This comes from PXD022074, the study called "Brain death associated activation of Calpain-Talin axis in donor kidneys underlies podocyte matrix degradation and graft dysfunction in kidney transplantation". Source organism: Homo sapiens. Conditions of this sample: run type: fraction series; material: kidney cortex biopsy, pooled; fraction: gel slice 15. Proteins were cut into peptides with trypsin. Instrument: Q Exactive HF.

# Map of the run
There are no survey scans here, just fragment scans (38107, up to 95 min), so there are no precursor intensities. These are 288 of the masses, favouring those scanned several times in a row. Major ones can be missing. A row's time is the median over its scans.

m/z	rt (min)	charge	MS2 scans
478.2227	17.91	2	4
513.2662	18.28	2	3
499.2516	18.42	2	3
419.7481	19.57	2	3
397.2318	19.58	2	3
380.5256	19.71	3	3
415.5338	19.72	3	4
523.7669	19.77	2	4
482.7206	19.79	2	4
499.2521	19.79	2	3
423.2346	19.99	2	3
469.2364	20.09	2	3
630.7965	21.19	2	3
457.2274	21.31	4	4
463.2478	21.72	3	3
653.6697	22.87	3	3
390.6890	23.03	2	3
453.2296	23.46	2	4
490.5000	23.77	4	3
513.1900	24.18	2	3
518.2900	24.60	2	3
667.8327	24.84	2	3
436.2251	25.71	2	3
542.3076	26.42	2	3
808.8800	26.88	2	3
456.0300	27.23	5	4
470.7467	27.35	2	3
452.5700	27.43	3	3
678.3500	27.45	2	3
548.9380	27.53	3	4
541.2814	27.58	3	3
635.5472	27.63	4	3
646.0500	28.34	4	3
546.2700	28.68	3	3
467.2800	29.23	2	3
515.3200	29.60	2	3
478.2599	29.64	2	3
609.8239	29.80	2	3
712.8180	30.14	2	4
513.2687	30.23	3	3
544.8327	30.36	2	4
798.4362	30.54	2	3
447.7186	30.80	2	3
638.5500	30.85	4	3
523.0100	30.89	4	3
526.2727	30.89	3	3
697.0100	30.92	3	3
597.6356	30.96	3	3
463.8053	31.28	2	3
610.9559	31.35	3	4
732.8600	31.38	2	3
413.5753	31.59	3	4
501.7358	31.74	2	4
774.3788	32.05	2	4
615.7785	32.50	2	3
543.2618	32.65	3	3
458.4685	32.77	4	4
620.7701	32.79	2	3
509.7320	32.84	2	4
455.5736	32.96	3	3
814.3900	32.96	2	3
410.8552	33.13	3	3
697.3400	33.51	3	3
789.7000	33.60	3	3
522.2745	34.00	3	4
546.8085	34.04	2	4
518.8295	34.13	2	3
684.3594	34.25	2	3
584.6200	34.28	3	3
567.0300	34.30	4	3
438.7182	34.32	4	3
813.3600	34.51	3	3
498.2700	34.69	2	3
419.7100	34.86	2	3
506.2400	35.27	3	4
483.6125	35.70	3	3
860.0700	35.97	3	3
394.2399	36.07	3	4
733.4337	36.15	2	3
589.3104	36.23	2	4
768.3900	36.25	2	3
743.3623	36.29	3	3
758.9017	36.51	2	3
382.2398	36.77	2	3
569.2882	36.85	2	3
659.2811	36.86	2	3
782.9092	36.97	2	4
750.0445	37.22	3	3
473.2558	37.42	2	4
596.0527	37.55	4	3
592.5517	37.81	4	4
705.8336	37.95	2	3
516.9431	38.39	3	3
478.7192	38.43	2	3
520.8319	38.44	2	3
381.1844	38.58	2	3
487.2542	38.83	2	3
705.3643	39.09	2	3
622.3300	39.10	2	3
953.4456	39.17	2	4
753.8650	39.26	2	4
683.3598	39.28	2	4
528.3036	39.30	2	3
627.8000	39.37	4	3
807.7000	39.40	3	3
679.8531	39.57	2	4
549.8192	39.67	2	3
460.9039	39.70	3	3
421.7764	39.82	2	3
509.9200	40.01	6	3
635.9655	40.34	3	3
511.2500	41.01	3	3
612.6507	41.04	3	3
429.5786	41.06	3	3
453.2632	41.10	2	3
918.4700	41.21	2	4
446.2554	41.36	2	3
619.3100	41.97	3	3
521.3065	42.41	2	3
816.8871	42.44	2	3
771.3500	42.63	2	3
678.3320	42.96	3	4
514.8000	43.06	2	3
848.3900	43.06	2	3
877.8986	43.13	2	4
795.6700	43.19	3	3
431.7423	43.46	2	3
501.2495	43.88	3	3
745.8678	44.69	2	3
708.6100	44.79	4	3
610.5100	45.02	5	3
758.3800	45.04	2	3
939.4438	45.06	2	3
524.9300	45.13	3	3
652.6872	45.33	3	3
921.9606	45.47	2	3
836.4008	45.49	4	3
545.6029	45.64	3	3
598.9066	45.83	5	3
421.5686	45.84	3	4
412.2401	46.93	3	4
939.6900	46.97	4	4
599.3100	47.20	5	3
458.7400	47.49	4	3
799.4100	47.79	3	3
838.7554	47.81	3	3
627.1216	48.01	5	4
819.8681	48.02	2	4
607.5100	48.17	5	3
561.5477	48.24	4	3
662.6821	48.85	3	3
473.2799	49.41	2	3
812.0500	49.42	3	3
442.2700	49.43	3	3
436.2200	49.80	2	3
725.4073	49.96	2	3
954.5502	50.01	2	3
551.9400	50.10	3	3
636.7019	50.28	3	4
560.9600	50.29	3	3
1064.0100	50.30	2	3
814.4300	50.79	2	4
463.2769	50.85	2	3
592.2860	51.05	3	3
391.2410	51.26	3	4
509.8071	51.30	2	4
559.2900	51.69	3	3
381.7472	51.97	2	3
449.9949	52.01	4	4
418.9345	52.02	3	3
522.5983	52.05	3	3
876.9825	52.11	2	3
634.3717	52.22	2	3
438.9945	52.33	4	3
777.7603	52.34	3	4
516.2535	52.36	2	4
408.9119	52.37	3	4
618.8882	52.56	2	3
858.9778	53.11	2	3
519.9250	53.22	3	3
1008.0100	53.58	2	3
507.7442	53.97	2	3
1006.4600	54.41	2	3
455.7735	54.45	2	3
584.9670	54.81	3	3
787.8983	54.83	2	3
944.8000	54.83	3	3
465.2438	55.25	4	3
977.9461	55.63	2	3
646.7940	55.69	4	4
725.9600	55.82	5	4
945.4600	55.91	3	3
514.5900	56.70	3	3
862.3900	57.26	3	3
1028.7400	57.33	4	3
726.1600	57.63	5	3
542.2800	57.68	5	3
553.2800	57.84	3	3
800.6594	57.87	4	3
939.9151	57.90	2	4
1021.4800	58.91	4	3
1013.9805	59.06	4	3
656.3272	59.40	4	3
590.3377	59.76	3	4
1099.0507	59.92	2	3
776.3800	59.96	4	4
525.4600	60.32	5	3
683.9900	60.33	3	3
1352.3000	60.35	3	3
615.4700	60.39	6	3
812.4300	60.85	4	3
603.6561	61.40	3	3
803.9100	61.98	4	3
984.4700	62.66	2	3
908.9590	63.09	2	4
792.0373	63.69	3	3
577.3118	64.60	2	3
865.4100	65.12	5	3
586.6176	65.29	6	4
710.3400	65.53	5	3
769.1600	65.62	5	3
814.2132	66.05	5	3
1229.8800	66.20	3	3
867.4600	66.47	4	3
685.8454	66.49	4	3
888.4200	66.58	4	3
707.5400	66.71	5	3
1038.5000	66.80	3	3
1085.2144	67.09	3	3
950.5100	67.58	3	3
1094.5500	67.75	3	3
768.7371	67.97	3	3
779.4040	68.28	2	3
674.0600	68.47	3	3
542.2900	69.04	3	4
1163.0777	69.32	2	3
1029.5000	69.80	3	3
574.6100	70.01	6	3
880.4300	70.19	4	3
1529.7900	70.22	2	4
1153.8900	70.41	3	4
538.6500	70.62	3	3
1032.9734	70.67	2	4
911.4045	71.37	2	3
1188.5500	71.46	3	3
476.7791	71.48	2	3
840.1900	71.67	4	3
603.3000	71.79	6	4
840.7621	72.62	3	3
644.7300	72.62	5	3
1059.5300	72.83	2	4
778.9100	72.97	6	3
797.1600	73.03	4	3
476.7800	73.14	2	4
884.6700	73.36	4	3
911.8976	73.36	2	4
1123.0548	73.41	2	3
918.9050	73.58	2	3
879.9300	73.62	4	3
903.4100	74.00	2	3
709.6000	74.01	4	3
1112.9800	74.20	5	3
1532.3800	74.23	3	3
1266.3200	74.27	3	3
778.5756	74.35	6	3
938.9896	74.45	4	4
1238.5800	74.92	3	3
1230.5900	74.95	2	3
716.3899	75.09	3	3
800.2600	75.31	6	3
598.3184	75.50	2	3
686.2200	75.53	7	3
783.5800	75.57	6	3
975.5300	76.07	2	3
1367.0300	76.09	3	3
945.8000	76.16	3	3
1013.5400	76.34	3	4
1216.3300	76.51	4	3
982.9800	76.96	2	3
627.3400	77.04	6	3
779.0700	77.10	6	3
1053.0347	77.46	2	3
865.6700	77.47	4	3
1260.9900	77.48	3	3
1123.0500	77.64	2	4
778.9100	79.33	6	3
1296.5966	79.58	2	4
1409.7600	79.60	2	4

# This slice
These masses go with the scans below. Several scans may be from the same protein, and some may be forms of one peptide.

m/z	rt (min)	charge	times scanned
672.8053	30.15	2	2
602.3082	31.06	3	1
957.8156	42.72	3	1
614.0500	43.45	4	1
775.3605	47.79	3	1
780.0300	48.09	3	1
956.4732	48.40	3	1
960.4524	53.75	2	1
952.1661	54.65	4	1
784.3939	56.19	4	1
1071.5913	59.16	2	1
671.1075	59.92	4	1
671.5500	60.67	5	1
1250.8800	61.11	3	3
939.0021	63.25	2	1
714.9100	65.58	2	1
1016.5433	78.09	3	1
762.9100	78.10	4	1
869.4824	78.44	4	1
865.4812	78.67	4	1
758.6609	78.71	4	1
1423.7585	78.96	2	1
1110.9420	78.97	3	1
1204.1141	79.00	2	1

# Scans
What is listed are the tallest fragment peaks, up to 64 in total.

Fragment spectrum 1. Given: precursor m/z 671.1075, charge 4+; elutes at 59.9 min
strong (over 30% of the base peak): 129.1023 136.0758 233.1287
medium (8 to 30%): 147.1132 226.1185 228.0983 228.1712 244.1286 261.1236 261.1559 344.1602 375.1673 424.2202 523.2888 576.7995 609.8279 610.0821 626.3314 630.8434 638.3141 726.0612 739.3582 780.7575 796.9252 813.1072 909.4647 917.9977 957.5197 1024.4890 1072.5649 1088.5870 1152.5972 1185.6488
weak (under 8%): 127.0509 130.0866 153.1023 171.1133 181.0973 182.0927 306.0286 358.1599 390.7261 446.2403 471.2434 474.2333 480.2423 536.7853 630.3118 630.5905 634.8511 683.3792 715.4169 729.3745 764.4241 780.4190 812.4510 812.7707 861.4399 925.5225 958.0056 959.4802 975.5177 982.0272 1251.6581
Assignment: GSTPYGGVKLEDLIVKDGLTDVYNK (almost certain, 99%)
Fragment assignments: 127.0509 b2-H2O, 129.1023 y1-H2O, 130.0866 y1-NH3, 136.0758 imm(Y), 147.1132 y1, 171.1133 internal GL, 228.0983 b3-H2O, 228.1712 internal VK, 233.1287 internal PY-CO, 244.1286 y2-NH3, 261.1236 internal PY, 261.1559 y2, 358.1599 internal LED, 375.1673 internal PYGG, 424.2202 y3, 446.2403 y8-H2O^2, 471.2434 internal LEDL, 474.2333 internal PYGGV, 523.2888 y4, 576.7995 y10^2, 609.8279 y22^4, 610.0821 y22^4+i, 626.3314 y11^2, 638.3141 y5, 726.0612 y20^3, 739.3582 y6, 780.4190 y21^3, 780.7575 y21^3+i, 796.9252 y14^2, 812.7707 y22^3, 813.1072 y22^3+i, 861.4399 y15^2, 909.4647 y8, 917.9977 y16^2, 982.0272 y17^2, 1024.4890 y9, 1088.5870 y20^2, 1152.5972 y10, 1251.6581 y11

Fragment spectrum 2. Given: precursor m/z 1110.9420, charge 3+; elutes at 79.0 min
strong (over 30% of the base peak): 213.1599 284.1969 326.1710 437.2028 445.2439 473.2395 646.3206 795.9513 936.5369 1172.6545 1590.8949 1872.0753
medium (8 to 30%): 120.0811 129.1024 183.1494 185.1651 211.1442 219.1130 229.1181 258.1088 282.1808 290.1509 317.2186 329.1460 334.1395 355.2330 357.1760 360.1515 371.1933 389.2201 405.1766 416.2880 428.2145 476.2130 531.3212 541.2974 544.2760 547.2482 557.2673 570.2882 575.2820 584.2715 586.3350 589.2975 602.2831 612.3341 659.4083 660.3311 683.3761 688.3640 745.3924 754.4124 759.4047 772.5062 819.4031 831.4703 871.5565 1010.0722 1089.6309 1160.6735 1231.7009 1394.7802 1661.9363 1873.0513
Assignment: IVAFADAAVEPIDFPIAPVYAASMVLKDVGLK (almost certain, 99%)
Fragment assignments: 120.0811 imm(F), 129.1024 y1-H2O, 183.1494 internal PI-CO, 185.1651 a2, 211.1442 internal PI, 213.1599 b2, 219.1130 internal AF, 229.1181 internal VE, 258.1088 internal ADA, 282.1808 internal PIA, 284.1969 b3, 290.1509 internal AFA, 317.2186 y3, 326.1710 internal VEP, 329.1460 internal ADAA, 334.1395 internal FAD, 357.1760 internal DAAV, 371.1933 internal AAVE, 389.2201 internal VAFA, 405.1766 internal AFAD, 416.2880 y4, 473.2395 internal PIDF, 589.2975 internal PVYAAS, 659.4083 y6, 683.3761 internal PIDFPI, 688.3640 b7, 759.4047 b8, 795.9513 y15^2, 831.4703 y16^2, 871.5565 y8, 936.5369 y18^2, 1010.0722 y19^2, 1089.6309 y10, 1160.6735 y11, 1172.6545 y22^2, 1231.7009 y12, 1394.7802 y13, 1590.8949 y15, 1661.9363 y16, 1872.0753 y18

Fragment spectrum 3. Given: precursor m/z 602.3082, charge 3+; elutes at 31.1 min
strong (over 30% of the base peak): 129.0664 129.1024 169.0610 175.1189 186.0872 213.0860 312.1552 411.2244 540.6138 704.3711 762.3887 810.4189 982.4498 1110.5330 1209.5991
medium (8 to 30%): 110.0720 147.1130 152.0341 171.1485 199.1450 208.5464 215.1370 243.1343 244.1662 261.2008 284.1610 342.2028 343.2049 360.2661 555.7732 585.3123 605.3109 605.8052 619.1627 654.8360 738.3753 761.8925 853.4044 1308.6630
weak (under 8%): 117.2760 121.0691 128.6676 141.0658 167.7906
Assignment: GQPDVVVKEDE[Methyl]EYKR (about even, 45%); alternatively GQPDVVVKEDEE[Methyl]YKR (less likely, 25%); alternatively GQPDVVVKEDEEYK[Methyl]R (less likely, 15%)
Positional isomers that this scan does not fully resolve.
Fragment assignments, taking the likeliest candidate: 169.0610 b2-NH3, 171.1485 internal VV-CO, 175.1189 y1, 186.0872 b2, 199.1450 internal VV, 213.0860 internal PD, 312.1552 internal PDV, 411.2244 internal PDVV, 540.6138 y13^3, 555.7732 y8^2, 605.3109 y9^2, 605.8052 b11^2, 654.8360 y10^2, 704.3711 y11^2, 738.3753 y5, 761.8925 y12^2, 762.3887 y12^2+i, 810.4189 y13^2, 853.4044 y6, 982.4498 y7, 1110.5330 y8, 1209.5991 y9, 1308.6630 y10

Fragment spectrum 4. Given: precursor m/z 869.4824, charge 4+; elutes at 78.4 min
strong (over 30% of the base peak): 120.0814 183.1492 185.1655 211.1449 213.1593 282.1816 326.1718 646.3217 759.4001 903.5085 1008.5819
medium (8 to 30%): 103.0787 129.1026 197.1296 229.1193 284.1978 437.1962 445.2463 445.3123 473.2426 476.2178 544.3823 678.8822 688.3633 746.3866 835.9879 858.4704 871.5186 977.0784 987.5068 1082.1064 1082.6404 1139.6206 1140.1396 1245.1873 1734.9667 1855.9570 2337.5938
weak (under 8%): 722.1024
Against scan 2, this peptide measures about 144.10 Da heavier. Recurring here: scan 2's b2, b3, b7 and b8. Moved by the same mass, divided by the ion's charge: that scan's y15 to 1734.9667 (y16 here), y16^2 to 903.5085 (y17^2 here), y18^2 to 1008.5819 (y19^2 here), y19^2 to 1082.1064 (y20^2 here).
Assignment: IVAFADAAVEPIDFPIAPVYAASM[Oxidation]VLKDVGLKK (highly likely, 90%)
Fragment assignments: 120.0814 imm(F), 129.1026 y1-H2O, 183.1492 internal PI-CO, 185.1655 a2, 197.1296 internal PV, 211.1449 internal PI, 213.1593 b2, 229.1193 internal VE, 282.1816 internal PIA, 284.1978 b3, 326.1718 internal VEP, 445.3123 y4, 544.3823 y5, 688.3633 b7, 759.4001 b8, 858.4704 b9, 903.5085 y17^2, 987.5068 b10, 1008.5819 y19^2, 1082.1064 y20^2, 1139.6206 y21^2, 1734.9667 y16

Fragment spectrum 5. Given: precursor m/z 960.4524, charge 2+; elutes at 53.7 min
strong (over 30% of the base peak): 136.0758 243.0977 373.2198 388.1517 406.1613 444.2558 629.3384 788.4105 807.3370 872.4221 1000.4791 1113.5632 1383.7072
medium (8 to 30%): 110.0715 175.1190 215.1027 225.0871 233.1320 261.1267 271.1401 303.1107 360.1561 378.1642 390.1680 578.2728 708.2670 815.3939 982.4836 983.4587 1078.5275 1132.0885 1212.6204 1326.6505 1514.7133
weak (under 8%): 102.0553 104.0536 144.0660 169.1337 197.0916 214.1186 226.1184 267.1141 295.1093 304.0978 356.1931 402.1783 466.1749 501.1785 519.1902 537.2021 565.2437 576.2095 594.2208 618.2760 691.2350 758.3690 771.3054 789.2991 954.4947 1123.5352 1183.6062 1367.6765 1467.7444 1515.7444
Assignment: [Acetyl]-EAYMGNVLQGGEGQAPTR (highly likely, 85%)
Fragment assignments: 102.0553 imm(E), 104.0536 imm(M), 136.0758 imm(Y), 144.0660 a1, 175.1190 y1, 214.1186 internal NV, 215.1027 a2, 225.0871 b2-H2O, 243.0977 b2, 267.1141 internal YM-CO, 271.1401 internal GNV, 295.1093 internal YM, 303.1107 internal MGN, 356.1931 y3-NH3, 373.2198 y3, 378.1642 a3, 388.1517 b3-H2O, 402.1783 internal MGNV, 406.1613 b3, 444.2558 y4, 466.1749 internal YMGN, 519.1902 b4-H2O, 537.2021 b4, 576.2095 b5-H2O, 594.2208 b5, 629.3384 y6, 691.2350 b6-NH3, 708.2670 b6, 807.3370 b7, 815.3939 y8, 872.4221 y9, 983.4587 y10-NH3, 1000.4791 y10, 1113.5632 y11, 1212.6204 y12, 1383.7072 y14

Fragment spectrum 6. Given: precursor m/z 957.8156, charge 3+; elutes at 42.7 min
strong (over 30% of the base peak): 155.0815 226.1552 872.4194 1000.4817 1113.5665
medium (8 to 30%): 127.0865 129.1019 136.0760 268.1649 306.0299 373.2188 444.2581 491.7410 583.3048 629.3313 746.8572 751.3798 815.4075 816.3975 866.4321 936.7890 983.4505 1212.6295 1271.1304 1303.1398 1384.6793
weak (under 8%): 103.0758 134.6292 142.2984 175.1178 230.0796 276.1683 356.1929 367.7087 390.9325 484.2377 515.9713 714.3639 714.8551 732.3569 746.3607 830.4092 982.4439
Assignment: [Delta:H(2)C(2)]-AGIPKEEVKEAYM[Oxidation]GNVLQGGEGQAPTR (about even, 40%)
Fragment assignments: 127.0865 a2, 136.0760 imm(Y), 155.0815 b2, 175.1178 y1, 226.1552 internal PK, 268.1649 b3, 276.1683 y2, 356.1929 y3-NH3, 373.2188 y3, 444.2581 y4, 484.2377 internal PKEE, 491.7410 y10-H2O^2, 583.3048 internal PKEEV, 629.3313 y6, 815.4075 y8, 830.4092 b15^2, 872.4194 y9, 983.4505 y10-NH3, 1000.4817 y10, 1113.5665 y11, 1212.6295 y12

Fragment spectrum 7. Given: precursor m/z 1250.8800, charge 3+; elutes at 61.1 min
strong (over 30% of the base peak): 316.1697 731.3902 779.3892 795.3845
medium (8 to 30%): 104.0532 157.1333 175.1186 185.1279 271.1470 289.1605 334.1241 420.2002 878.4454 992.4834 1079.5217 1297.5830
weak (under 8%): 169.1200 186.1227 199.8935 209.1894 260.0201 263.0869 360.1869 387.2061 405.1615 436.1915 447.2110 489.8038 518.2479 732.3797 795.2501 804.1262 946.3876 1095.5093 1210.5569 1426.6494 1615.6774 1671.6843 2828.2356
Assignment: AIMMASQSLMC[Carbamidomethyl]GHQDVMVAGGM[Oxidation]ESMSNVPYVMNR selected as M+2 (less likely, 35%); alternatively AIMMASQSLM[Oxidation]C[Carbamidomethyl]GHQDVMVAGGMESMSNVPYVMNR selected as M+2 (less likely, 25%); alternatively AIMMASQSLMC[Carbamidomethyl]GHQDVM[Oxidation]VAGGMESMSNVPYVMNR selected as M+2 (less likely, 25%)
Positional isomers that this scan does not fully resolve.
Fragment assignments, taking the likeliest candidate: 104.0532 imm(M), 157.1333 a2, 175.1186 y1, 185.1279 b2, 263.0869 internal MM, 289.1605 y2, 316.1697 b3, 334.1241 internal MMA, 405.1615 internal LMC[Carbamidomethyl], 420.2002 y3, 447.2110 b4, 518.2479 b5, 779.3892 y6, 878.4454 y7, 946.3876 b17^2, 992.4834 y8, 1079.5217 y9, 1210.5569 y10, 1297.5830 y11, 1426.6494 y12, 1615.6774 b30^2

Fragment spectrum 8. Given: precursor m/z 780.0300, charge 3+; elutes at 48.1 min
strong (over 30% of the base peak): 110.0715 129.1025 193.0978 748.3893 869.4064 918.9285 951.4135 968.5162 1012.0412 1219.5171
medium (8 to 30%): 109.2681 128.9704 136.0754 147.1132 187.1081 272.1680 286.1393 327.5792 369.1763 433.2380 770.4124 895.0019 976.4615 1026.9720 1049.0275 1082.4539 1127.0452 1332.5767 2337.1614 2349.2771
Assignment: DGLTDVYNKIHMGSC[Carbamidomethyl]AE[Methyl]NTAK (less likely, 35%)
Fragment assignments: 110.0715 imm(H), 129.1025 y1-H2O, 136.0754 imm(Y), 147.1132 y1, 286.1393 b3, 369.1763 b4-H2O, 433.2380 y4, 869.4064 y15^2, 918.9285 y16^2, 951.4135 y9, 976.4615 y17^2, 1026.9720 y18^2, 1082.4539 y10, 1219.5171 y11

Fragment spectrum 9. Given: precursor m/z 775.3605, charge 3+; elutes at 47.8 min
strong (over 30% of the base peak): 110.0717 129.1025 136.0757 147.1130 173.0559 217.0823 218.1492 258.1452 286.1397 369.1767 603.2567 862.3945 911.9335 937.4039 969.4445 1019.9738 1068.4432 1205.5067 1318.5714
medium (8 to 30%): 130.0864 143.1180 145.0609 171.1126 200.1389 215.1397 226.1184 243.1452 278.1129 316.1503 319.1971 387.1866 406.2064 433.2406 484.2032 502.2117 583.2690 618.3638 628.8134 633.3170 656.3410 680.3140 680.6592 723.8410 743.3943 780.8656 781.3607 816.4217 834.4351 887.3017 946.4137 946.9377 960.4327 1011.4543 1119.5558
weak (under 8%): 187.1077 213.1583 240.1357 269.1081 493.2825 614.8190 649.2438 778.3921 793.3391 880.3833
Assignment: DGLTDVYNKIHMGSC[Carbamidomethyl]AENTAK (almost certain, 99%)
Fragment assignments: 110.0717 imm(H), 129.1025 y1-H2O, 130.0864 y1-NH3, 136.0757 imm(Y), 143.1180 internal GL-CO, 145.0609 a2, 147.1130 y1, 171.1126 internal GL, 173.0559 b2, 200.1389 y2-H2O, 215.1397 internal LT, 217.0823 internal TD, 218.1492 y2, 243.1452 internal NK, 258.1452 a3, 269.1081 internal HM, 278.1129 internal YN, 286.1397 b3, 316.1503 internal TDV, 319.1971 y3, 369.1767 b4-H2O, 387.1866 b4, 406.2064 internal YNK, 433.2406 y4, 484.2032 b5-H2O, 502.2117 b5, 583.2690 b6-H2O, 603.2567 y11^2, 628.8134 b11^2, 633.3170 y6, 680.3140 y18^3, 723.8410 y13^2, 780.8656 y14^2, 781.3607 y14^2+i, 793.3391 y7, 862.3945 y15^2, 880.3833 y8, 911.9335 y16^2, 937.4039 y9, 946.4137 b17^2, 960.4327 y17-H2O^2, 969.4445 y17^2, 1011.4543 y18-NH3^2, 1019.9738 y18^2, 1068.4432 y10, 1119.5558 b10, 1205.5067 y11, 1318.5714 y12

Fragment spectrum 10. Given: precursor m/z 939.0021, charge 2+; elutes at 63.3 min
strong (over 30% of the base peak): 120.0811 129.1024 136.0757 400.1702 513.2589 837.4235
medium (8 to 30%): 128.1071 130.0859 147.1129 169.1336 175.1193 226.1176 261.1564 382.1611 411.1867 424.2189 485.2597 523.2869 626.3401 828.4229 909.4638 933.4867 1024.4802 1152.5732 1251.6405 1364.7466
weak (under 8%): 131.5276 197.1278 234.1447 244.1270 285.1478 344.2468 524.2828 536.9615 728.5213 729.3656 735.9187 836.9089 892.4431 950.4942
Against scan 1, the neutral mass is about 804.41 Da lighter. The peaks in common include that scan's y1, y2, y3, y4, y8, y9, y10 and y11.
Assignment: [Acetyl]-LEDLIVKDGLTDVYNK (highly likely, 90%)
Fragment assignments: 128.1071 a1, 129.1024 y1-H2O, 130.0859 y1-NH3, 136.0757 imm(Y), 147.1129 y1, 244.1270 y2-NH3, 261.1564 y2, 285.1478 b2, 382.1611 b3-H2O, 400.1702 b3, 424.2189 y3, 485.2597 a4, 513.2589 b4, 523.2869 y4, 626.3401 b5, 892.4431 y8-NH3, 909.4638 y8, 1024.4802 y9, 1152.5732 y10, 1251.6405 y11, 1364.7466 y12

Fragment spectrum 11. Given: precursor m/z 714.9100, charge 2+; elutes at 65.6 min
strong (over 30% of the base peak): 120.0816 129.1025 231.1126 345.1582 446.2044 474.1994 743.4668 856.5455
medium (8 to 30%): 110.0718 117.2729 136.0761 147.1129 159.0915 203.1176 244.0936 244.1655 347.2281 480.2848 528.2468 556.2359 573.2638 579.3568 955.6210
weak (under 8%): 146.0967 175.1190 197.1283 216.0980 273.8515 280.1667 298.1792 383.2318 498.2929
Assignment: [Delta:H(2)C(2)]-FGNEVIPVTVTVK (highly likely, 90%)
Fragment assignments: 120.0816 imm(F), 129.1025 y1-H2O, 146.0967 a1, 147.1129 y1, 197.1283 internal PV, 203.1176 a2, 216.0980 internal NE-CO, 231.1126 b2, 244.0936 internal NE, 345.1582 b3, 347.2281 y3, 446.2044 a4, 474.1994 b4, 498.2929 internal PVTVT, 556.2359 b5-NH3, 573.2638 b5, 743.4668 y7, 856.5455 y8, 955.6210 y9

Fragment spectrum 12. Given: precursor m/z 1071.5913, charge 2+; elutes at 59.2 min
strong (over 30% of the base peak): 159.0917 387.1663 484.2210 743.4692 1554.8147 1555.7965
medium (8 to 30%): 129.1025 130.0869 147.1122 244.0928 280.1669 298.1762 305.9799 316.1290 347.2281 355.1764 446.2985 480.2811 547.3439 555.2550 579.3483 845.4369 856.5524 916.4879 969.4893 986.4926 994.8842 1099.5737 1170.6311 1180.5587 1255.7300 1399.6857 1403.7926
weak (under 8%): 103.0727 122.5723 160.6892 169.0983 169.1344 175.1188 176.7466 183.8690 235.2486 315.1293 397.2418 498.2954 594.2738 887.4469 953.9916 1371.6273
Relative to scan 11, the neutral mass is about 713.36 Da heavier. Recurring here: scan 11's y1, y3, y7 and y8.
Assignment: [Delta:H(2)C(2)]-AAWEAGKFGNEVIPVTVTVK (highly likely, 90%)
Fragment assignments: 129.1025 y1-H2O, 130.0869 y1-NH3, 147.1122 y1, 159.0917 imm(W), 169.0983 b2, 244.0928 internal NE, 280.1669 internal PVT-H2O, 298.1762 internal PVT, 316.1290 internal WE, 347.2281 y3, 355.1764 b3, 387.1663 internal AWE, 397.2418 internal PVTV, 446.2985 y4, 484.2210 b4, 498.2954 internal PVTVT, 547.3439 y5, 555.2550 b5, 594.2738 b11^2, 743.4692 y7, 856.5524 y8, 887.4469 b8, 1255.7300 y12, 1399.6857 b13

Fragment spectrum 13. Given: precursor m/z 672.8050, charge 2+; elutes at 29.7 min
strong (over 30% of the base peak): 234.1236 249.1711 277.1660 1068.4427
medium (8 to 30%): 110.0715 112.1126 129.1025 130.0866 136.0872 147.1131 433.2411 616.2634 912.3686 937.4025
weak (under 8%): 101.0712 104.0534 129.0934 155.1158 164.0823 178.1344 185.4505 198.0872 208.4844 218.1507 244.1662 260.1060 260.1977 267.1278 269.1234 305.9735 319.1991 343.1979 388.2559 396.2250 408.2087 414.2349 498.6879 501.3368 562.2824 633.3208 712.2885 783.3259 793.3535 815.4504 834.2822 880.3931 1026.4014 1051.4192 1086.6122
Against scan 9, the neutral mass is about 979.46 Da lighter. The peaks in common include scan 9's y2, y3, y4, y6, y7, y8, y9 and y10.
Assignment: [Delta:H(2)C(2)]-IHMGSC[Carbamidomethyl]AENTAK (about even, 50%)
Fragment assignments: 104.0534 imm(M), 110.0715 imm(H), 112.1126 a1, 129.1025 y1-H2O, 130.0866 y1-NH3, 147.1131 y1, 218.1507 y2, 249.1711 a2, 277.1660 b2, 319.1991 y3, 408.2087 b3, 433.2411 y4, 562.2824 y5, 633.3208 y6, 712.2885 b6, 783.3259 b7, 793.3535 y7, 880.3931 y8, 912.3686 b8, 937.4025 y9, 1026.4014 b9, 1051.4192 y10-NH3, 1068.4427 y10

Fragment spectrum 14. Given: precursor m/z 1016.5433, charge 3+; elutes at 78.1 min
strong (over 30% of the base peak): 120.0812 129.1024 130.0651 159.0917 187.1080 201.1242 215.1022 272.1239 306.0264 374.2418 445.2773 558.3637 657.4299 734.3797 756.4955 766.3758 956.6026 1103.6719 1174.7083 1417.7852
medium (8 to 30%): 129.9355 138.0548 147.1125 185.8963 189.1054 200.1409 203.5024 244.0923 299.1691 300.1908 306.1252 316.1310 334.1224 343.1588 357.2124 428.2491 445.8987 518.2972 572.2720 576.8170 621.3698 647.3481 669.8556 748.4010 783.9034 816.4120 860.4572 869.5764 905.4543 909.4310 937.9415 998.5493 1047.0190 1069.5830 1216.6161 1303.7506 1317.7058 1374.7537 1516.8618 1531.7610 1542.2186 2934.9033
Assignment: DVGLKKEDIAM[Oxidation]WEVNEAFSLVVLANIK (almost certain, 99%)
Fragment assignments: 120.0812 imm(F), 129.1024 y1-H2O, 147.1125 y1, 159.0917 imm(W), 187.1080 a2, 201.1242 internal SL, 215.1022 b2, 244.0923 internal NE, 272.1239 b3, 299.1691 internal LAN, 300.1908 internal SLV, 306.1252 internal M[Oxidation]W-CO, 316.1310 internal WE, 334.1224 internal M[Oxidation]W, 343.1588 internal EVN, 357.2124 y3-NH3, 374.2418 y3, 428.2491 y4-NH3, 445.2773 y4, 558.3637 y5, 657.4299 y6, 756.4955 y7, 766.3758 b13^2, 869.5764 y8, 956.6026 y9, 998.5493 b9, 1069.5830 b10, 1103.6719 y10, 1174.7083 y11, 1216.6161 b11, 1303.7506 y12, 1417.7852 y13, 1516.8618 y14, 1531.7610 b13

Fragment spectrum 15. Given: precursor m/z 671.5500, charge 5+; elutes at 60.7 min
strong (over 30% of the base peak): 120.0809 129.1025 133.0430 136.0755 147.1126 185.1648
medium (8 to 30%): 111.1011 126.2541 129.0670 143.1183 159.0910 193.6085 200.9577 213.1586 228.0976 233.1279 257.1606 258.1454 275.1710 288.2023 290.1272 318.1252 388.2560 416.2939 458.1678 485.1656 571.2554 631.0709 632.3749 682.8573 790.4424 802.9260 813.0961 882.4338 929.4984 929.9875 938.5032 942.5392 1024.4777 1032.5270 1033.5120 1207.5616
Assignment: IVGHLTHALKQGEYGLASIC[Carbamidomethyl]N[Deamidated]GGGGASAMLIQK selected as M+1 (more likely than not, 75%); alternatively IVGHLTHALKQGEYGLASIC[Carbamidomethyl]NGGGGASAMLIQK selected as M+2 (less likely, 15%)
The extra dalton could be deamidation or an isotope peak.
Fragment assignments, taking the likeliest candidate: 129.1025 y1-H2O, 133.0430 imm(C(cam)), 136.0755 imm(Y), 147.1126 y1, 185.1648 a2, 213.1586 b2, 257.1606 y2-H2O, 258.1454 y2-NH3, 275.1710 y2, 388.2560 y3, 632.3749 y5, 790.4424 y7, 802.9260 b15^2, 929.4984 b18-H2O^2, 929.9875 b18-NH3^2, 938.5032 b18^2, 942.5392 b9, 1032.5270 y11

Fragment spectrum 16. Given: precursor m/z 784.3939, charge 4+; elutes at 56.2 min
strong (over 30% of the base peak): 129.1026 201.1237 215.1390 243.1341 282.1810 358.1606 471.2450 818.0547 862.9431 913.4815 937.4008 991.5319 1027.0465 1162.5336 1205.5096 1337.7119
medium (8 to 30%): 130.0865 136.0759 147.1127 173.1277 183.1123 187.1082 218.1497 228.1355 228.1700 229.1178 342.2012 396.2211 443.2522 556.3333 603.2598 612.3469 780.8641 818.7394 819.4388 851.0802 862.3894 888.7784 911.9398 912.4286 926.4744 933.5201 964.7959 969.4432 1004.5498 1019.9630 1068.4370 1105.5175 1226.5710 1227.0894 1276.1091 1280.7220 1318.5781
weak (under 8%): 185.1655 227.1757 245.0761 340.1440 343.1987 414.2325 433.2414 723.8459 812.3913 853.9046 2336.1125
Compared with scan 9, the neutral mass is about 810.49 Da heavier. Shared peaks include scan 9's y11^2, y12, y13^2, y14^2, y15^2, y16^2, y17^2 and y18^2.
Assignment: LEDLIVKDGLTDVYNKIHMGSC[Carbamidomethyl]AENTAK (almost certain, 99%)
Fragment assignments: 129.1026 y1-H2O, 130.0865 y1-NH3, 136.0759 imm(Y), 147.1127 y1, 201.1237 y2-NH3, 215.1390 a2, 218.1497 y2, 227.1757 internal LI, 228.1700 internal VK, 229.1178 internal DL, 243.1341 b2, 245.0761 internal ED, 340.1440 b3-H2O, 342.2012 internal DLI, 343.1987 internal VKD, 358.1606 b3, 414.2325 internal KDGL, 433.2414 y4, 443.2522 a4, 471.2450 b4, 603.2598 y11^2, 723.8459 y13^2, 780.8641 y14^2, 818.0547 y22^3, 851.0802 y23^3, 862.3894 y15^2, 888.7784 y24^3, 911.9398 y16^2, 926.4744 y25^3, 937.4008 y9, 964.7959 y26^3, 969.4432 y17^2, 1019.9630 y18^2, 1068.4370 y10, 1162.5336 y21^2, 1205.5096 y11, 1226.5710 y22^2, 1276.1091 y23^2, 1318.5781 y12

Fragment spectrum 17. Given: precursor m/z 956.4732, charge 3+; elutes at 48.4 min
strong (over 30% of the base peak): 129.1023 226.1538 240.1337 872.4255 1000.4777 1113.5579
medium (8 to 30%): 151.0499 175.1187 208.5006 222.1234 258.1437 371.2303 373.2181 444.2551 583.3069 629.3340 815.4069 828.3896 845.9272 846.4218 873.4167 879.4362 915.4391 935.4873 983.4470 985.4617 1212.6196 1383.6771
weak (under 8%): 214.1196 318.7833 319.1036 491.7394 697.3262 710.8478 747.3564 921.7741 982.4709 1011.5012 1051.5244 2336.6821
Assignment: AGIPKEEVKEAYM[Oxidation]GNVLQGGEGQAPTR and a sodium ion in place of a proton (+21.982 Da), position not fixed by the fragments (about even, 40%)
Fragment assignments: 175.1187 y1, 214.1196 y4-NH3^2, 226.1538 internal PK, 240.1337 internal KE-H2O, 258.1437 internal KE, 319.1036 internal M[Oxidation]GN, 373.2181 y3, 444.2551 y4, 491.7394 y10-H2O^2, 629.3340 y6, 747.3564 b7, 815.4069 y8, 828.3896 b15^2, 846.4218 b8, 872.4255 y9, 982.4709 y10-H2O, 983.4470 y10-NH3, 1000.4777 y10, 1011.5012 y19^2, 1113.5579 y11, 1212.6196 y12, 1383.6771 y14

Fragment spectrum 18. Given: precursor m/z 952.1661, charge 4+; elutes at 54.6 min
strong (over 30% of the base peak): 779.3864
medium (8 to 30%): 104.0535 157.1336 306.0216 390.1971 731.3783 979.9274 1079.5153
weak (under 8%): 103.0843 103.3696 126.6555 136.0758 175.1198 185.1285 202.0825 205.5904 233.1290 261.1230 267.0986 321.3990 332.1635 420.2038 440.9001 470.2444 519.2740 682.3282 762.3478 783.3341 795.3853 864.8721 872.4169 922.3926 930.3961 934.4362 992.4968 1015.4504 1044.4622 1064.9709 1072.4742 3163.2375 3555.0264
Assignment: AIM[Oxidation]MASQSLMC[Carbamidomethyl]GHQDVMVAGGM[Carbamidomethyl]ESMSNVPYVMNR (less likely, 15%); alternatively AIM[Oxidation]MASQSLMC[Carbamidomethyl]GHQDVMVAGGME[Carbamidomethyl]SMSNVPYVMNR (less likely, 10%); alternatively AIM[Oxidation]MASQSLMC[Carbamidomethyl]GHQDVMVAGGMESM[Carbamidomethyl]SNVPYVMNR (less likely, 10%)
Positional isomers that this scan does not fully resolve.
Fragment assignments, taking the likeliest candidate: 104.0535 imm(M), 136.0758 imm(Y), 157.1336 a2, 175.1198 y1, 185.1285 b2, 202.0825 internal SN, 233.1290 internal PY-CO, 261.1230 internal PY, 332.1635 b3, 390.1971 y6^2, 420.2038 y3, 470.2444 b5-CH4SO, 519.2740 y4, 682.3282 y5, 762.3478 y6-NH3, 779.3864 y6, 864.8721 y15^2, 992.4968 y8, 1015.4504 y18^2, 1064.9709 y19^2, 1079.5153 y9

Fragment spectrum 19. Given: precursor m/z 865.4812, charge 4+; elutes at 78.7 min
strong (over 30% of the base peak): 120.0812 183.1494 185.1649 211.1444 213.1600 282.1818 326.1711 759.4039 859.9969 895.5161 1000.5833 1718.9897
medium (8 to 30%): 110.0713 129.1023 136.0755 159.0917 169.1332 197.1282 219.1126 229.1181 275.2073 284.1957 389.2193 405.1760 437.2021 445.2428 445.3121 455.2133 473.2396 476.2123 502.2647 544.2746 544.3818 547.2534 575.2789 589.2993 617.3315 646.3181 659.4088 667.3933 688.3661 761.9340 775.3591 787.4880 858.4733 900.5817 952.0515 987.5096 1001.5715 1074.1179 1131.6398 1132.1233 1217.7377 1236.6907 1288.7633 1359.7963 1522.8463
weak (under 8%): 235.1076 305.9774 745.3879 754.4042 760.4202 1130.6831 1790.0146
Relative to scan 4, the neutral mass is about 16.00 Da lighter. Recurring here: that scan's b2, b3, b7, b8, b9, b10, y4 and y5. Shifted by that mass, divided by the ion's charge: scan 4's y16 to 1718.9897, y17^2 to 895.5161, y19^2 to 1000.5833, y20^2 to 1074.1179, y21^2 to 1131.6398.
Assignment: IVAFADAAVEPIDFPIAPVYAASMVLKDVGLKK (almost certain, 99%)
Fragment assignments: 120.0812 imm(F), 129.1023 y1-H2O, 136.0755 imm(Y), 169.1332 internal PV-CO, 183.1494 internal PI-CO, 185.1649 a2, 197.1282 internal PV, 211.1444 internal PI, 213.1600 b2, 219.1126 internal AF, 229.1181 internal VE, 235.1076 internal YA, 275.2073 y2, 282.1818 internal PIA, 284.1957 b3, 326.1711 internal VEP, 389.2193 internal VAFA, 405.1760 internal AFAD, 445.3121 y4, 455.2133 internal EPID, 473.2396 internal PIDF, 502.2647 internal PVYAA, 544.3818 y5, 589.2993 internal PVYAAS, 617.3315 b6, 659.4088 y6, 667.3933 y19^3, 688.3661 b7, 759.4039 b8, 761.9340 y14^2, 858.4733 b9, 859.9969 y16^2, 895.5161 y17^2, 900.5817 y8, 952.0515 y18^2, 987.5096 b10, 1000.5833 y19^2, 1074.1179 y20^2, 1130.6831 y10, 1131.6398 y21^2, 1217.7377 y11, 1236.6907 y23^2, 1288.7633 y12, 1359.7963 y13, 1522.8463 y14, 1718.9897 y16, 1790.0146 y17

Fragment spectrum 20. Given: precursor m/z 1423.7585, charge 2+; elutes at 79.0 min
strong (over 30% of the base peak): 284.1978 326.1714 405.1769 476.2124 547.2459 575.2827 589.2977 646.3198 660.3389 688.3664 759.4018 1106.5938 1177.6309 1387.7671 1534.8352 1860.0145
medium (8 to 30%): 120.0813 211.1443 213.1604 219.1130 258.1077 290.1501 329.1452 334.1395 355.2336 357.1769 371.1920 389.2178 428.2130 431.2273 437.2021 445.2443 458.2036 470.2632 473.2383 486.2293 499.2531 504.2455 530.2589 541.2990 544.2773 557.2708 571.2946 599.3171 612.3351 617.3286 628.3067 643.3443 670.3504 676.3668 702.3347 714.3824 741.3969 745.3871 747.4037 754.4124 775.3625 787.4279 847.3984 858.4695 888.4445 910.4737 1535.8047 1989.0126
Relative to scan 2, this peptide measures about 484.30 Da lighter. Recurring here: that scan's b2, b3, b7 and b8. Shifted by that mass: scan 2's y11 to 676.3668 (y6 here), y12 to 747.4037 (y7 here), y13 to 910.4737 (y8 here), y15 to 1106.5938 (y10 here), y16 to 1177.6309 (y11 here).
Assignment: IVAFADAAVEPIDFPIAPVYAAS[Formyl]MVLK (more likely than not, 80%)
Fragment assignments: 120.0813 imm(F), 211.1443 internal PI, 213.1604 b2, 219.1130 internal AF, 258.1077 internal ADA, 284.1978 b3, 290.1501 internal AFA, 326.1714 internal VEP, 329.1452 internal ADAA, 334.1395 internal FAD, 357.1769 internal DAAV, 371.1920 internal AAVE, 389.2178 internal VAFA, 405.1769 internal AFAD, 431.2273 internal APVY, 473.2383 internal PIDF, 599.3171 b6-H2O, 617.3286 b6, 670.3504 b7-H2O, 676.3668 y6, 688.3664 b7, 741.3969 b8-H2O, 747.4037 y7, 759.4018 b8, 858.4695 b9, 910.4737 y8, 1106.5938 y10, 1177.6309 y11, 1387.7671 y13, 1534.8352 y14, 1860.0145 y17

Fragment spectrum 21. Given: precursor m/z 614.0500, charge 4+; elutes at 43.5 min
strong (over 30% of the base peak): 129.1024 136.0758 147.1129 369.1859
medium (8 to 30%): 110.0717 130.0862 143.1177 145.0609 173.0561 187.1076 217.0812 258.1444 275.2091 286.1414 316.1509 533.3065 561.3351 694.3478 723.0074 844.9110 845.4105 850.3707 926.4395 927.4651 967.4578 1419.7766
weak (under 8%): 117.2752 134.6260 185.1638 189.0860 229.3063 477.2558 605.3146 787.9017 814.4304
Assignment: DGLTDVYNKIHMGSC[Carbamidomethyl]AENTAKK selected as M+1 (highly likely, 90%)
Fragment assignments: 110.0717 imm(H), 129.1024 y1-H2O, 130.0862 y1-NH3, 136.0758 imm(Y), 145.0609 a2, 147.1129 y1, 173.0561 b2, 189.0860 internal TD-CO, 217.0812 internal TD, 258.1444 a3, 275.2091 y2, 286.1414 b3, 316.1509 internal TDV, 561.3351 y5, 694.3478 b12^2, 723.0074 y19^3, 787.9017 y14^2, 844.9110 y15^2, 845.4105 y15^2+i, 926.4395 y16^2, 967.4578 y17-NH3^2

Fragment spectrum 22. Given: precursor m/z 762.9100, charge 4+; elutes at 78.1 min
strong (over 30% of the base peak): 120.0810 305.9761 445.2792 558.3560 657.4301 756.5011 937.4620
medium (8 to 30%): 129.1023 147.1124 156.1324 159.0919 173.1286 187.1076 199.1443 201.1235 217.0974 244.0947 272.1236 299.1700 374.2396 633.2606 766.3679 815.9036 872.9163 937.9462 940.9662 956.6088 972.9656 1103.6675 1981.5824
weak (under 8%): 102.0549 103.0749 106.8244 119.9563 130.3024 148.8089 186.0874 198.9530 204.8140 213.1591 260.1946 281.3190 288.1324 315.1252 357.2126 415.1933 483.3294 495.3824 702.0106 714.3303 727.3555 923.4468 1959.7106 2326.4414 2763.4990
Assignment: DVGLKKEDIAM[Oxidation]WEVNEAFSLVVLANIK selected as M+1 (highly likely, 85%); alternatively DVGLKKEDIAMW[Oxidation]EVNEAFSLVVLANIK selected as M+1 (less likely, 10%)
Positional isomers that this scan does not fully resolve.
Fragment assignments, taking the likeliest candidate: 102.0549 imm(E), 120.0810 imm(F), 129.1023 y1-H2O, 147.1124 y1, 159.0919 imm(W), 173.1286 internal SL-CO, 186.0874 internal AN, 187.1076 a2, 199.1443 internal VV, 201.1235 internal SL, 213.1591 internal LV, 260.1946 y2, 272.1236 b3, 299.1700 internal LAN, 357.2126 y3-NH3, 374.2396 y3, 415.1933 internal WEV, 445.2792 y4, 558.3560 y5, 657.4301 y6, 756.5011 y7, 766.3679 b13^2, 815.9036 b14^2, 872.9163 b15^2, 937.4620 b16^2, 956.6088 y9, 972.9656 b17^2, 1103.6675 y10

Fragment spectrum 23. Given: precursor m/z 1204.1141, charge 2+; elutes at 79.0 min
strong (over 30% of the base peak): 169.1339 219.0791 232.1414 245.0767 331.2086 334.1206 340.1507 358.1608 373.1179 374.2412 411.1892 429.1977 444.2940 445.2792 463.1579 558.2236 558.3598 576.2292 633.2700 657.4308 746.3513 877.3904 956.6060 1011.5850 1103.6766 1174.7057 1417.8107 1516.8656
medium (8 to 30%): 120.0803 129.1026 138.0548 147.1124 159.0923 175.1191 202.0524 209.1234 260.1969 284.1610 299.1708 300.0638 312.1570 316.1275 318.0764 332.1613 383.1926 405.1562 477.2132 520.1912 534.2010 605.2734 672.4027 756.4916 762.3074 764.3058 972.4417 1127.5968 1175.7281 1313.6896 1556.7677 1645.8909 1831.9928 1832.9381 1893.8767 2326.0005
Against scan 14, the neutral mass is about 640.39 Da lighter. The peaks in common include that scan's y5, y6, y7, y9, y10, y11, y13 and y14. Shifted by that mass: that scan's b9 to 358.1608 (b3 here), b10 to 429.1977 (b4 here), b11 to 576.2292 (b5 here).
Assignment: EDIAM[Oxidation]WEVNEAFSLVVLANIK (almost certain, 99%)
Fragment assignments: 120.0803 imm(F), 129.1026 y1-H2O, 147.1124 y1, 159.0923 imm(W), 219.0791 internal AM[Oxidation], 245.0767 b2, 260.1969 y2, 299.1708 internal LAN, 316.1275 internal WE, 332.1613 internal IAM[Oxidation], 334.1206 internal M[Oxidation]W, 340.1507 b3-H2O, 358.1608 b3, 374.2412 y3, 405.1562 internal AM[Oxidation]W, 411.1892 b4-H2O, 429.1977 b4, 445.2792 y4, 534.2010 internal AM[Oxidation]WE, 558.2236 b5-H2O, 558.3598 y5, 576.2292 b5, 657.4308 y6, 756.4916 y7, 762.3074 b6, 956.6060 y9, 1103.6766 y10, 1174.7057 y11, 1417.8107 y13, 1516.8656 y14, 1645.8909 y15, 1831.9928 y16

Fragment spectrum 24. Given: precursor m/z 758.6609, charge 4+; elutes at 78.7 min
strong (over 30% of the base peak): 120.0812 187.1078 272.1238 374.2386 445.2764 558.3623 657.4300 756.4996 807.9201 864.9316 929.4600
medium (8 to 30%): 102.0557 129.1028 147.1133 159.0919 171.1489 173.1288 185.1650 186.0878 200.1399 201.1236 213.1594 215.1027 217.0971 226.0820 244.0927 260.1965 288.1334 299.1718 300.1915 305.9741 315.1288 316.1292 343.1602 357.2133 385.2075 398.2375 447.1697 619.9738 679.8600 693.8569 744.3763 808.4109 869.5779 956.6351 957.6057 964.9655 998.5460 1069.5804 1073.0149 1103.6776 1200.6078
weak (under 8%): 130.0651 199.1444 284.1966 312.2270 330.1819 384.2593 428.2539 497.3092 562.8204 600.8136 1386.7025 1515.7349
Compared with scan 14, the neutral mass is about 15.99 Da lighter. Shared peaks include scan 14's y1, y3, y4, y5, y6, y7, y8 and y10. Shifted by that mass: scan 14's b11 to 1200.6078, b13 to 1515.7349.
Assignment: DVGLKKEDIAMWEVNEAFSLVVLANIK (almost certain, 99%)
Fragment assignments: 102.0557 imm(E), 120.0812 imm(F), 129.1028 y1-H2O, 147.1133 y1, 159.0919 imm(W), 171.1489 internal VV-CO, 173.1288 internal SL-CO, 185.1650 internal LV-CO, 186.0878 internal AN, 187.1078 a2, 199.1444 internal VV, 201.1236 internal SL, 213.1594 internal LV, 215.1027 b2, 226.0820 internal NE-H2O, 244.0927 internal NE, 260.1965 y2, 272.1238 b3, 284.1966 internal VLA, 288.1334 internal WE-CO, 299.1718 internal LAN, 300.1915 internal SLV, 312.2270 internal LVV, 315.1288 internal NEA, 316.1292 internal WE, 343.1602 internal EVN, 357.2133 y3-NH3, 374.2386 y3, 385.2075 b4, 398.2375 internal VLAN, 428.2539 y4-NH3, 445.2764 y4, 447.1697 internal MWE, 558.3623 y5, 600.8136 b11^2, 619.9738 b16^3, 657.4300 y6, 693.8569 b12^2, 756.4996 y7, 807.9201 b14^2, 864.9316 b15^2, 869.5779 y8, 929.4600 b16^2, 964.9655 b17^2, 998.5460 b9, 1069.5804 b10, 1073.0149 b19-H2O^2, 1103.6776 y10, 1200.6078 b11, 1386.7025 b12, 1515.7349 b13

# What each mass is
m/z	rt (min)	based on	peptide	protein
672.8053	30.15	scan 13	[Delta:H(2)C(2)]-IHMGSC[Carbamidomethyl]AENTAK (uncertain)	ACAT1, if the peptide is right
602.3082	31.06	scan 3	GQPDVVVKEDE[Methyl]EYKR (site uncertain)	ACAT1
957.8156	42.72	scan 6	[Delta:H(2)C(2)]-AGIPKEEVKEAYM[Oxidation]GNVLQGGEGQAPTR (only a guess)	ACAT1, if the peptide is right
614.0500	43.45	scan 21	DGLTDVYNKIHMGSC[Carbamidomethyl]AENTAKK selected as M+1	ACAT1
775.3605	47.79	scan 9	DGLTDVYNKIHMGSC[Carbamidomethyl]AENTAK	ACAT1
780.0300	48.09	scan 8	DGLTDVYNKIHMGSC[Carbamidomethyl]AE[Methyl]NTAK (only a guess)	ACAT1, if the peptide is right
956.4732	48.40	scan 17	AGIPKEEVKEAYM[Oxidation]GNVLQGGEGQAPTR with a sodium ion in place of a proton (+21.982 Da); the site is not settled (only a guess)	ACAT1, if the peptide is right
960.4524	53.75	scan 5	[Acetyl]-EAYMGNVLQGGEGQAPTR	ACAT1
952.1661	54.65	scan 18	AIM[Oxidation]MASQSLMC[Carbamidomethyl]GHQDVMVAGGM[Carbamidomethyl]ESMSNVPYVMNR (only a guess)	ACAT1, if the peptide is right
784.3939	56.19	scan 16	LEDLIVKDGLTDVYNKIHMGSC[Carbamidomethyl]AENTAK	ACAT1
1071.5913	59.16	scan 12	[Delta:H(2)C(2)]-AAWEAGKFGNEVIPVTVTVK	ACAT1
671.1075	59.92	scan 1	GSTPYGGVKLEDLIVKDGLTDVYNK	ACAT1
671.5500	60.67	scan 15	IVGHLTHALKQGEYGLASIC[Carbamidomethyl]N[Deamidated]GGGGASAMLIQK selected as M+1 (uncertain)	ACAT1
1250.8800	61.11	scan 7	AIMMASQSLMC[Carbamidomethyl]GHQDVMVAGGM[Oxidation]ESMSNVPYVMNR selected as M+2 (site uncertain)	ACAT1
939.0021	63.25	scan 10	[Acetyl]-LEDLIVKDGLTDVYNK	ACAT1
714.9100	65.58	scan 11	[Delta:H(2)C(2)]-FGNEVIPVTVTVK	ACAT1
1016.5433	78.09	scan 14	DVGLKKEDIAM[Oxidation]WEVNEAFSLVVLANIK	ACAT1
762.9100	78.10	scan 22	DVGLKKEDIAM[Oxidation]WEVNEAFSLVVLANIK selected as M+1 (site uncertain)	ACAT1
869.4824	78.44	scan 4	IVAFADAAVEPIDFPIAPVYAASM[Oxidation]VLKDVGLKK	ACAT1
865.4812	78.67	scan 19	IVAFADAAVEPIDFPIAPVYAASMVLKDVGLKK	ACAT1
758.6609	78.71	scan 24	DVGLKKEDIAMWEVNEAFSLVVLANIK	ACAT1
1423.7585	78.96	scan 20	IVAFADAAVEPIDFPIAPVYAAS[Formyl]MVLK (uncertain)	ACAT1, if the peptide is right
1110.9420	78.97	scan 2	IVAFADAAVEPIDFPIAPVYAASMVLKDVGLK	ACAT1
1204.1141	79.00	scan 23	EDIAM[Oxidation]WEVNEAFSLVVLANIK	ACAT1

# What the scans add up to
- Scans 1, 2, 3, 4, 5, 7, 9, 10, 11, 12, 14, 15, 16, 19, 21, 22, 23 and 24: 15 peptides of Acetyl-CoA acetyltransferase, mitochondrial (ACAT1, P24752). These scans cover residues 88-105, 132-203, 224-258, 312-365 and 394-426 of its 427 residues. Scans 6, 8, 13, 17, 18 and 20 may belong here too.